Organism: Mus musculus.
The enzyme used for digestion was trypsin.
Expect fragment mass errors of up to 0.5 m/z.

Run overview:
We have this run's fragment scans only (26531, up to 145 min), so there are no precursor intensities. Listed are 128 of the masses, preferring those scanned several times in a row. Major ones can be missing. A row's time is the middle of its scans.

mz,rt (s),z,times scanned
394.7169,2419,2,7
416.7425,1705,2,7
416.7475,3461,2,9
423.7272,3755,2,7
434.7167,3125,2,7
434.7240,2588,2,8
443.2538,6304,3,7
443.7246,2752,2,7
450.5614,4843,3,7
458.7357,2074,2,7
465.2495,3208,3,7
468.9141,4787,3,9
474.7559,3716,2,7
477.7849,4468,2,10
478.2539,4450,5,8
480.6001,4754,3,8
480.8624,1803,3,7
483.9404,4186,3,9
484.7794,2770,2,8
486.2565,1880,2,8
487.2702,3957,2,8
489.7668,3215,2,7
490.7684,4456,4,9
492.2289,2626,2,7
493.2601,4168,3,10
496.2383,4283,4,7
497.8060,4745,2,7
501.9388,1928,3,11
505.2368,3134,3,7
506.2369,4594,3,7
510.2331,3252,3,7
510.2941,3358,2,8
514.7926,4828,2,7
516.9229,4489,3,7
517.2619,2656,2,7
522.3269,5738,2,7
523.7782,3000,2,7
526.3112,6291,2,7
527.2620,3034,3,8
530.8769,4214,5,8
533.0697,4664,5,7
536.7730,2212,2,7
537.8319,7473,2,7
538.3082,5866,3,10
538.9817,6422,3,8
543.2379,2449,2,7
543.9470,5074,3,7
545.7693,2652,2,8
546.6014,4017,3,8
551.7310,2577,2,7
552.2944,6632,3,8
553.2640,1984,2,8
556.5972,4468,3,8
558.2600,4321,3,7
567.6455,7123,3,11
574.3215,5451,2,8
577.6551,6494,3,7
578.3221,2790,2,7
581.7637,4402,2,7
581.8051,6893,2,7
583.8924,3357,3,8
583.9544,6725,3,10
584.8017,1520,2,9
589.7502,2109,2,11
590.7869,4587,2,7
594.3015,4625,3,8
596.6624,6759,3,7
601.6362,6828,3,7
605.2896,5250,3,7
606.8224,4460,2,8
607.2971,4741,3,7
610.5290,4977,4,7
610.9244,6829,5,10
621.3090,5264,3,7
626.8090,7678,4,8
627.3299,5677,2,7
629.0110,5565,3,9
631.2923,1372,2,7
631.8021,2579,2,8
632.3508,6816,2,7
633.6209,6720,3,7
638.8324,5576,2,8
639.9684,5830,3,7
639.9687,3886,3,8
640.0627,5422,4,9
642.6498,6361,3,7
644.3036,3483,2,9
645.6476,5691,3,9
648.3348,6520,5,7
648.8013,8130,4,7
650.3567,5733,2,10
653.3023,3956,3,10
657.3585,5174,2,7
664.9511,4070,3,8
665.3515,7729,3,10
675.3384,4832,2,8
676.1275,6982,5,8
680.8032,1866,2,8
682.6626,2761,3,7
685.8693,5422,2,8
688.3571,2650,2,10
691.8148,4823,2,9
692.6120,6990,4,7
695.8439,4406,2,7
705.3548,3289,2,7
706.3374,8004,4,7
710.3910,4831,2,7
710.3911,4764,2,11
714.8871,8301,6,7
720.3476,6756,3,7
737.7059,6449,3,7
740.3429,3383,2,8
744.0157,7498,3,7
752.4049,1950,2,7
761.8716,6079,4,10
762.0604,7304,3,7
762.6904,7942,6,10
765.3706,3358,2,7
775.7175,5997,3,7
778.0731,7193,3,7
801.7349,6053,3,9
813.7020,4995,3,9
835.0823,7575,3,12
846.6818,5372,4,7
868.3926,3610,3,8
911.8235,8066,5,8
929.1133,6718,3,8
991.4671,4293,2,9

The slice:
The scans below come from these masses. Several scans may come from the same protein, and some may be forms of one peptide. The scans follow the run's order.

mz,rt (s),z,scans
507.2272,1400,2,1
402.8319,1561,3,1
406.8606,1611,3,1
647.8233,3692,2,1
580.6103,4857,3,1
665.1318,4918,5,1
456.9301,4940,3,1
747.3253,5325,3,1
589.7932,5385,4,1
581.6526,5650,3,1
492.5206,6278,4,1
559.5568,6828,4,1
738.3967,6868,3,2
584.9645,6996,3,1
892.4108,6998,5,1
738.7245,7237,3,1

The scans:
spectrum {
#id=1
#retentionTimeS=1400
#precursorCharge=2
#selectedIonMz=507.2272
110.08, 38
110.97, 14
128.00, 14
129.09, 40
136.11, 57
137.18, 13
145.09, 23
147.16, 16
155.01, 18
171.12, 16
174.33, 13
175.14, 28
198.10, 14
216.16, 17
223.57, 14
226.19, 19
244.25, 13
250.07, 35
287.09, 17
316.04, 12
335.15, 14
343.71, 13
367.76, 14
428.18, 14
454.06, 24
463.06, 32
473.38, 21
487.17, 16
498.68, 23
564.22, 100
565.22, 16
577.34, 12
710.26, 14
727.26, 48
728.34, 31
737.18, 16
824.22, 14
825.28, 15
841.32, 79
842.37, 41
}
Interpreted peaks:
- y1 +R, 175.14
- y2 +C(+57.02), 335.15
- y3 +Q, 463.06
- y4 +T, 564.22
- y5 +Y, 727.26
- y6 +N, 841.32
- b3 +ATN, 287.09
- y5-NH3, 710.26
- b2-H2O, 155.01
- a2, 145.09
- Imm-Y, 136.11
- y4 M+1, 565.22
- y6 M+1, 842.37
Call: ATNYTQC(+57.02)R
ID confidence: very high, 99%
From: Eosinophil cationic protein 1 (Ear1, P97426)

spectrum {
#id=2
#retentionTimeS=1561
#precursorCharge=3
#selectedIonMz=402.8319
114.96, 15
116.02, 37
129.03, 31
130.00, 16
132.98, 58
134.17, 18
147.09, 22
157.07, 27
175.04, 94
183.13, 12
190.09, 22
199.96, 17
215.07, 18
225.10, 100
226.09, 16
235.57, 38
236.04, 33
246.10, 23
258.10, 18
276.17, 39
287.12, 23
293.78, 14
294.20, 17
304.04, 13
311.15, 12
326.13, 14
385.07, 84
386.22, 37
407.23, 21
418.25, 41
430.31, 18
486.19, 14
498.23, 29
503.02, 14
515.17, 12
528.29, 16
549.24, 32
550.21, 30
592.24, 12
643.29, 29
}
Interpreted peaks:
- y1 +R, 175.04
- y2 +E, 304.04
- y3 +N, 418.25
- y4 +M, 549.24
- b2 +SH, 225.10
- b3 +C(+57.02), 385.07
- b4 +I, 498.23
- y1-H2O, 157.07
- y2-NH3, 287.12
Call: SHC(+57.02)IC(+57.02)MNER
ID confidence: very high, 99%
From: Alpha-2-macroglobulin-P (A2m, Q6GQT1)

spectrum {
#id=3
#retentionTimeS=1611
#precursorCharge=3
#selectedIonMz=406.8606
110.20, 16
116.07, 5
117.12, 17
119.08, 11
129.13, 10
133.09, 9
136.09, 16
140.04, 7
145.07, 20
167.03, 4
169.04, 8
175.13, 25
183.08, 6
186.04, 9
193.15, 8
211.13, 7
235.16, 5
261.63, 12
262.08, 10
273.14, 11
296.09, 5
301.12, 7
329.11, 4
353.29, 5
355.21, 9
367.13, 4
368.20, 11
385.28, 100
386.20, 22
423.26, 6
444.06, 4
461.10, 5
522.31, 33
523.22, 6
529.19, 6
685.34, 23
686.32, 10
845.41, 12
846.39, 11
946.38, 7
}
Interpreted peaks:
- y1 +R, 175.13
- y3 +PI, 385.28
- y3²⁺, 193.15
- y4 +H, 522.31
- y4²⁺, 261.63
- y5 +Y, 685.34
- y6 +C(+57.02), 845.41
- y6²⁺, 423.26
- y7 +T, 946.38
- b2 +SG, 145.07
- b3 +Q, 273.14
- y3-NH3, 368.20
- a2, 117.12
- Imm-H, 110.20
- Imm-Y, 136.09
- y3 M+1, 386.20
- y4 M+1, 523.22
- y5 M+1, 686.32
Call: SGQTC(+57.02)YHPIR
ID confidence: very high, 99%
From: Cathepsin Z (Ctsz, Q9WUU7)

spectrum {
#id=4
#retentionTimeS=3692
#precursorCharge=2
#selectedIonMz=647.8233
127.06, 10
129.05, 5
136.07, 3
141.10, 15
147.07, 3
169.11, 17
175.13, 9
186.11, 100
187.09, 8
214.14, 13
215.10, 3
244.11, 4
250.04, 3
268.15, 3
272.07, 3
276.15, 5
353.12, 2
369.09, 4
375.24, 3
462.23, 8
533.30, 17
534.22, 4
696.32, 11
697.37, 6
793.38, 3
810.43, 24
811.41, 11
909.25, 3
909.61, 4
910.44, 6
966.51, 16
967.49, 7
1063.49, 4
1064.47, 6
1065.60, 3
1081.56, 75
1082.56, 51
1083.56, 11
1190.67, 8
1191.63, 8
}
Interpreted peaks:
- y1 +R, 175.13
- y2 +T, 276.15
- y3 +V, 375.24
- y4 +S, 462.23
- y5 +A, 533.30
- y6 +Y, 696.32
- y7 +N, 810.43
- y8 +V, 909.61
- y9 +G, 966.51
- y10 +N(+0.98), 1081.56
- b2 +NV, 214.14
- y7-NH3, 793.38
- y10-H2O, 1063.49
- y10-NH3, 1064.47
- b4-NH3, 369.09
- a2, 186.11
- Imm-Y, 136.07
- y5 M+1, 534.22
- y6 M+1, 697.37
- y7 M+1, 811.41
- y9 M+1, 967.49
- y10-NH3 M+1, 1065.60
- y10 M+1, 1082.56
Call: NVN(+0.98)GVNYASVTR
ID confidence: high, 90%
From: Cathepsin Z (Ctsz, Q9WUU7)

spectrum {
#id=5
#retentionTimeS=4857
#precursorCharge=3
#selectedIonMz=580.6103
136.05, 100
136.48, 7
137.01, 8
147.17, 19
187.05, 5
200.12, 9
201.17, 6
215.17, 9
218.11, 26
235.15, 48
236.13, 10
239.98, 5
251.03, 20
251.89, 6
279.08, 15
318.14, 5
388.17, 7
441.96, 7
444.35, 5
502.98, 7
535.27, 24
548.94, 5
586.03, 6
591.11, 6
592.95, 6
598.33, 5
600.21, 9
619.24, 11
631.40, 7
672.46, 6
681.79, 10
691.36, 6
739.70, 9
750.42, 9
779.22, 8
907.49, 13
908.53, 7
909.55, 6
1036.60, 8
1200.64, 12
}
Interpreted peaks:
- y1 +K, 147.17
- y2 +A, 218.11
- y4 +AV, 388.17
- y5 +F, 535.27
- y7 +DE, 779.22
- y8 +K, 907.49
- y9 +E, 1036.60
- y10²⁺ +Y, 600.21
- y11²⁺ +Y, 681.79
- y12²⁺ +D, 739.70
- y2-H2O, 200.12
- a2, 235.15
- Imm-Y, 136.05
- y8 M+1, 908.53
Call: VYDYYEKDEFAVAK
ID confidence: very high, 99%
From: Alpha-2-macroglobulin-P (A2m, Q6GQT1)

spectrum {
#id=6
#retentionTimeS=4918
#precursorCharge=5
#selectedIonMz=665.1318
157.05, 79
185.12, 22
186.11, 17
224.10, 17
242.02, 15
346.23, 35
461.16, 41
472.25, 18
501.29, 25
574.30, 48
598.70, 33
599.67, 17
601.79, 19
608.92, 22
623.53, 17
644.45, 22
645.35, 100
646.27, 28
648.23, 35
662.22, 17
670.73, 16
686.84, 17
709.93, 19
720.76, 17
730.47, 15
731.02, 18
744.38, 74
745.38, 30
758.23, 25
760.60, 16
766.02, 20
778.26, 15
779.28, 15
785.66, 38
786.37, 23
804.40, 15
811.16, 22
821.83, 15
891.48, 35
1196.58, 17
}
Interpreted peaks:
- y3 +GNR, 346.23
- y4 +N(+0.98), 461.16
- y5 +L, 574.30
- y6 +A, 645.35
- y7 +V, 744.38
- y8 +F, 891.48
- y11 +PAH, 1196.58
- y11²⁺, 598.70
- y12²⁺ +V, 648.23
- b2 +SP, 185.12
- b3 +G, 242.02
- b14²⁺, 778.26
- b15²⁺ +S, 821.83
- b22³⁺, 811.16
- b3-H2O, 224.10
- a2 or y1-H2O, 157.05
- y6 M+1, 646.27
- y7 M+1, 745.38
Call: SPGSTC(+57.02)KDHETELLSQQKVPAHFVALN(+0.98)GNR
ID confidence: high, 85%
Competing matches: something unlisted (very low, 15%)
From: Complement C2 (Gm20547, B8JJN0)

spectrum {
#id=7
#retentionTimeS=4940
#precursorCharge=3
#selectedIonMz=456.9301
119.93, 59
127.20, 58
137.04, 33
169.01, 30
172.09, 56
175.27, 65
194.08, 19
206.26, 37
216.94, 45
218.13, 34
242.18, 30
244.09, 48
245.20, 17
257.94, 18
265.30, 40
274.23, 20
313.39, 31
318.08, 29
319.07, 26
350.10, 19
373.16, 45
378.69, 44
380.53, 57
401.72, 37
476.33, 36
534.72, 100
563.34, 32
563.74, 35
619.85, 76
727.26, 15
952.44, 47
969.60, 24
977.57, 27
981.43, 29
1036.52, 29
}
Interpreted peaks:
- y1 +R, 175.27
- y3 +VV, 373.16
- y4²⁺ +I, 244.09
- y6²⁺ +NR, 378.69
- y9²⁺ +VPD, 534.72
- y11²⁺ +LG, 619.85
- b7, 727.26
- y2 or a3, 274.23
Call: MLGVPDNRIVVR
ID confidence: very high, 99%
From: Xanthine dehydrogenase/oxidase (Xdh, Q00519)

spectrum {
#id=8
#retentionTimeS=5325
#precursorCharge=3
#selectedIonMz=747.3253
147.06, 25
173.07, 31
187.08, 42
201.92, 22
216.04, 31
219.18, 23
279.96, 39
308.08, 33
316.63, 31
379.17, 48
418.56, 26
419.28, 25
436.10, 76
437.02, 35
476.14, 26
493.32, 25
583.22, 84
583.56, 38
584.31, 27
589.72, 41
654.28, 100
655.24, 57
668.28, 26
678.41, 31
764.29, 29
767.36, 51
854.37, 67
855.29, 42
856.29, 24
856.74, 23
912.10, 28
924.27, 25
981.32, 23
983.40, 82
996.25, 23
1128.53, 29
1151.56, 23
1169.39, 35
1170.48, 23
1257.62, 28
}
Interpreted peaks:
- y1 +K, 147.06
- y3 +C(+57.02)E, 436.10
- y4 +F, 583.22
- y5 +A, 654.28
- y6 +L, 767.36
- y7 +S, 854.37
- y8 +E, 983.40
- y10 +GE, 1169.39
- b3 +KYS, 379.17
- b4 +N, 493.32
- b7 +PSS, 764.29
- b8 +C(+57.02), 924.27
- b10 +FG, 1128.53
- b11 +E, 1257.62
- b4-NH3, 476.14
- y5 M+1, 655.24
- y7 M+1, 855.29
- y10 M+1, 1170.48
Call: KYSNPSSC(+57.02)FGEESLAFC(+57.02)EK
ID confidence: very high, 99%
From: Alpha-2-macroglobulin-P (A2m, Q6GQT1)

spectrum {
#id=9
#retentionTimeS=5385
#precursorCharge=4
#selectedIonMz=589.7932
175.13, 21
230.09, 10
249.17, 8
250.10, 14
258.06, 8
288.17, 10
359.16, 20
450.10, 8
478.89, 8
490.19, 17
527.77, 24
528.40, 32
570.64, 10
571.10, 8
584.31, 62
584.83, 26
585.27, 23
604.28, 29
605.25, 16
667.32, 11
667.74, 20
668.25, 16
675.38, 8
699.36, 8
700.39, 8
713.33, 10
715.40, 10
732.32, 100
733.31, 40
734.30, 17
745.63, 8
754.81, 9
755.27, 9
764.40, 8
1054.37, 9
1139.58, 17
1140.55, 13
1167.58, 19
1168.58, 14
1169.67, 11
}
Interpreted peaks:
- y1 +R, 175.13
- y2 +L, 288.17
- y3 +A, 359.16
- y4 +M, 490.19
- y5 +N, 604.28
- y6 +A, 675.38
- y7 +G, 732.32
- b9, 1054.37
- b9²⁺, 527.77
- b10 +L, 1167.58
- b10²⁺, 584.31
- y7-NH3, 715.40
- b7-NH3, 764.40
- b12²⁺ or y19³⁺, 713.33
- b13-NH3²⁺ or b13-H2O²⁺, 754.81
- y7 M+1, 733.31
- b10 M+1, 1168.58
Call: MSTHARPIC(+57.02)LPC(+57.02)TVGANMALR
ID confidence: very high, 99%
From: Complement C2 (Gm20547, B8JJN0)

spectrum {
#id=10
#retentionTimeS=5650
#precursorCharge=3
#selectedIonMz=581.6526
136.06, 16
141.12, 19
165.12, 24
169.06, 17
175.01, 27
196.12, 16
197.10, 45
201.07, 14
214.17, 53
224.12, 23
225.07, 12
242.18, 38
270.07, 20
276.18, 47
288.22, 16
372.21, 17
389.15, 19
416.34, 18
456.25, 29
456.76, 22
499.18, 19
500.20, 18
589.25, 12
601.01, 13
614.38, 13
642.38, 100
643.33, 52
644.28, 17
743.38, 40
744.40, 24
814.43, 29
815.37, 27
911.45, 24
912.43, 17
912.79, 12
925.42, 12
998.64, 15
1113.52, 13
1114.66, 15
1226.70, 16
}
Interpreted peaks:
- y1 +R, 175.01
- y2 +I, 288.22
- y3 +K, 416.34
- y5 +PE, 642.38
- y6 +T, 743.38
- y7 +A, 814.43
- y8 +P, 911.45
- y9 +S, 998.64
- y10 +D, 1113.52
- y11 +L, 1226.70
- b2 +QL, 242.18
- b3 +F, 389.15
- y2-H2O, 270.07
- b2-H2O, 224.12
- b4-H2O, 499.18
- a2, 214.17
- y8²⁺ or b8-H2O²⁺, 456.25
- y5 M+1, 643.33
- y6 M+1, 744.40
- y8 M+1, 912.43
Call: QLFQLDSPATPEKIR
ID confidence: very high, 99%
From: Xanthine dehydrogenase/oxidase (Xdh, Q00519)

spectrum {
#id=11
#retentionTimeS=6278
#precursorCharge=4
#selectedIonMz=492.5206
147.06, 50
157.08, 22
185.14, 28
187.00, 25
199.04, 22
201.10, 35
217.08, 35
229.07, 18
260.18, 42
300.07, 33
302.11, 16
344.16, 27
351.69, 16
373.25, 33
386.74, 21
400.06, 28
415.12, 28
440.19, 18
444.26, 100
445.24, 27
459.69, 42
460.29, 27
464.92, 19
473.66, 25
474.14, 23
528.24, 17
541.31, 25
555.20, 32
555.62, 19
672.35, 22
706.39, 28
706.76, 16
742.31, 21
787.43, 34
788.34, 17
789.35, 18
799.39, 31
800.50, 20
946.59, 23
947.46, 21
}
Interpreted peaks:
- y1 +K, 147.06
- y2 +L, 260.18
- y3 +L, 373.25
- y4 +A, 444.26
- y6 +DI, 672.35
- y7 +D, 787.43
- b7, 799.39
- b8 +F, 946.59
- b8²⁺, 473.66
- b9²⁺ +Y, 555.20
- b14-NH3²⁺ or b14-H2O²⁺, 789.35
- y4 M+1, 445.24
- y7 M+1, 788.34
- b7 M+1, 800.50
Call: RKQGISEFYADDIALLK
ID confidence: very high, 99%
From: Complement C2 (Gm20547, B8JJN0)

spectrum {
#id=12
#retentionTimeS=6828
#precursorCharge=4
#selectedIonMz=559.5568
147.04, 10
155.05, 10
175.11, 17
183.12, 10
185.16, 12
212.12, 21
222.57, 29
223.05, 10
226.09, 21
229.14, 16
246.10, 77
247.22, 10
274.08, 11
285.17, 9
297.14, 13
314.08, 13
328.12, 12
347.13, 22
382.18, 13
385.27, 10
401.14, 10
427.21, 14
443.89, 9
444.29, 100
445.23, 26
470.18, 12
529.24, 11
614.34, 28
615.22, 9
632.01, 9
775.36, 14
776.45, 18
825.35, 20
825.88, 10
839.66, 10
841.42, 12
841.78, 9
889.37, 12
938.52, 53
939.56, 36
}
Interpreted peaks:
- y1 +R, 175.11
- y3 +AT, 347.13
- y4 +P, 444.29
- y4²⁺, 222.57
- y6 +GL, 614.34
- y8 +NI, 841.42
- y9 +P, 938.52
- y14²⁺, 775.36
- b2 +C(+57.02)L, 274.08
- b7²⁺, 401.14
- y4-NH3, 427.21
- a2, 246.10
- y4 M+1, 445.23
- y6 M+1, 615.22
- y9 M+1, 939.56
Call: C(+57.02)LANKVDLVFHPNIGLPATR
ID confidence: very high, 99%
From: Alpha-2-macroglobulin-P (A2m, Q6GQT1)

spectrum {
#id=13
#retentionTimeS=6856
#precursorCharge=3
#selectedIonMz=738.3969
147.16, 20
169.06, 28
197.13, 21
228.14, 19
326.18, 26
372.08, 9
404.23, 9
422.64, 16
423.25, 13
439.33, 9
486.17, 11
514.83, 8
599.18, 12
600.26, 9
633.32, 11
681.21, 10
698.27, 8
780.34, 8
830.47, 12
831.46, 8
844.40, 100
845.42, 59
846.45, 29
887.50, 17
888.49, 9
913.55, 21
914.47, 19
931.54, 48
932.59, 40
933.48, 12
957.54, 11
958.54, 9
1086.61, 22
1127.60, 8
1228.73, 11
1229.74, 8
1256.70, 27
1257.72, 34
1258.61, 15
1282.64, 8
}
Interpreted peaks:
- y1 +K, 147.16
- y5, 633.32
- y7 +PN, 844.40
- y8 +L, 957.54
- y9 +E, 1086.61
- y11 +PV, 1282.64
- b2 +LN, 228.14
- b7, 830.47
- b8 +T, 931.54
- b9²⁺ +P, 514.83
- b10 +V, 1127.60
- b11 +E, 1256.70
- b8-H2O, 913.55
- b7 M+1, 831.46
- y7 M+1, 845.42
Call: LNAFREVTPVELPNC(+57.02)NLVK
ID confidence: very high, 99%
From: Serum paraoxonase/arylesterase 1 (Pon1, P52430)

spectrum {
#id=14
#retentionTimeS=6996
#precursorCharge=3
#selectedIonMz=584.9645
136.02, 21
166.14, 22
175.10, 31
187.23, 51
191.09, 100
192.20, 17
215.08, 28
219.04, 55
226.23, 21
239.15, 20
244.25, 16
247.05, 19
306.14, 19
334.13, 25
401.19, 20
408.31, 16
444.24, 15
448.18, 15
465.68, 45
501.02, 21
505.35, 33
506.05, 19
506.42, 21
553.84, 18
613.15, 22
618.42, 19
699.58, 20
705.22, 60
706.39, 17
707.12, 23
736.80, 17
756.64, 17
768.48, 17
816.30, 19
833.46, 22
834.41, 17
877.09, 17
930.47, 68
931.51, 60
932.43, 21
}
Interpreted peaks:
- y1 +R, 175.10
- y4 +C(+57.02)GL, 505.35
- y7 +QSL, 833.46
- y8 +P, 930.47
- y8²⁺, 465.68
- b2 +AF, 219.04
- y7-NH3, 816.30
- b4-H2O, 401.19
- a2, 191.09
- y5 or y11²⁺, 618.42
- y6 or b13²⁺, 705.22
Call: AFLSVM(+15.99)ASPQSLC(+57.02)GLR
ID confidence: very high, 99%
From: Alpha-2-macroglobulin-P (A2m, Q6GQT1)

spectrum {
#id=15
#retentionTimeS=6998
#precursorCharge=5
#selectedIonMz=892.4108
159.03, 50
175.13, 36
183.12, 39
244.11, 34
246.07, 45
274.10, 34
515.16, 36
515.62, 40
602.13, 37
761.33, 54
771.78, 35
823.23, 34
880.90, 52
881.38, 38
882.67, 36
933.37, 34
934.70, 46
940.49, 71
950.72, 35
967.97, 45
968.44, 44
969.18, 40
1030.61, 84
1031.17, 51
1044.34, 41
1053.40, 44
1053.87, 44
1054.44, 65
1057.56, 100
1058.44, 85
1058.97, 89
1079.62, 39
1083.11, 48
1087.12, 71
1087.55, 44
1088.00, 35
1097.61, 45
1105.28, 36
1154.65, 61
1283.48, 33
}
Interpreted peaks: -
Call: unidentified

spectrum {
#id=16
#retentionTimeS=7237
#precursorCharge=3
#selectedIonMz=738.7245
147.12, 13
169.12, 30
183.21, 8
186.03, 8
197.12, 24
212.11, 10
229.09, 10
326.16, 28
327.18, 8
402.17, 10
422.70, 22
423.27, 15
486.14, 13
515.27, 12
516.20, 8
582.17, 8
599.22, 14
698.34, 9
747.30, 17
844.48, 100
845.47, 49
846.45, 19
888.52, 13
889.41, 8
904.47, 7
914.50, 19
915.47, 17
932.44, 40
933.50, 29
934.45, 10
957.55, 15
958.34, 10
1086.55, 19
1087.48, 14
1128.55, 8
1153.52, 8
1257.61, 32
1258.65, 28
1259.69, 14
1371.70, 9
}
Compared with scan 13, this peptide measures about 0.98 Da heavier. The peaks in common include that scan's b9²⁺, y1, y7, y8 and y9.
Interpreted peaks:
- y1 +K, 147.12
- y6, 747.30
- y7 +P, 844.48
- y7²⁺, 422.70
- y8 +L, 957.55
- y9 +E, 1086.55
- b2 +LN(+0.98), 229.09
- b8, 932.44
- b9²⁺ +P, 515.27
- b10 +V, 1128.55
- b11 +E, 1257.61
- b2-NH3, 212.11
- b8-H2O, 914.50
- a8, 904.47
- y7 M+1, 845.47
- b8 M+1, 933.50
- y9 M+1, 1087.48
- b11 M+1, 1258.65
Call: LN(+0.98)AFREVTPVELPNC(+57.02)NLVK
ID confidence: high, 95%
From: Serum paraoxonase/arylesterase 1 (Pon1, P52430)

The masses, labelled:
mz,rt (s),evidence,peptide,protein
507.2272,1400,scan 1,ATNYTQC(+57.02)R,Ear1
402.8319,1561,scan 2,SHC(+57.02)IC(+57.02)MNER,A2m
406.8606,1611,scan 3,SGQTC(+57.02)YHPIR,Ctsz
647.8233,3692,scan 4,NVN(+0.98)GVNYASVTR,Ctsz
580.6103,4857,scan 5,VYDYYEKDEFAVAK,A2m
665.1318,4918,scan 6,SPGSTC(+57.02)KDHETELLSQQKVPAHFVALN(+0.98)GNR,Complement C2 (B8JJN0)
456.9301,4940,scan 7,MLGVPDNRIVVR,Xdh
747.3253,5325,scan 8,KYSNPSSC(+57.02)FGEESLAFC(+57.02)EK,A2m
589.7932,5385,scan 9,MSTHARPIC(+57.02)LPC(+57.02)TVGANMALR,Complement C2 (B8JJN0)
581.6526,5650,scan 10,QLFQLDSPATPEKIR,Xdh
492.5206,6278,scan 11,RKQGISEFYADDIALLK,Complement C2 (B8JJN0)
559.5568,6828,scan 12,C(+57.02)LANKVDLVFHPNIGLPATR,A2m
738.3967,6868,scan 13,LNAFREVTPVELPNC(+57.02)NLVK,Pon1
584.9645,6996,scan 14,AFLSVM(+15.99)ASPQSLC(+57.02)GLR,A2m
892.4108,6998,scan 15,unknown,-
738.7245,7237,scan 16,LN(+0.98)AFREVTPVELPNC(+57.02)NLVK,Pon1

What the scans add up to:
- Scans 2, 5, 8, 12 and 14: 5 peptides of Alpha-2-macroglobulin-P (A2m, Q6GQT1). These scans cover residues 277-295, 569-604, 845-853 and 1449-1462 of its 1474 residues.
- Scans 3 and 4: 2 peptides of Cathepsin Z (Ctsz, Q9WUU7). These scans cover residues 31-40 and 72-83 of its 306 residues.
- Scans 6, 9 and 11: 3 peptides of Complement C2 (Gm20547, B8JJN0). These scans cover residues 406-422, 429-449 and 451-480 of its 1276 residues.
- Scans 7 and 10: 2 peptides of Xanthine dehydrogenase/oxidase (Xdh, Q00519). These scans cover residues 782-793 and 1295-1309 of its 1335 residues.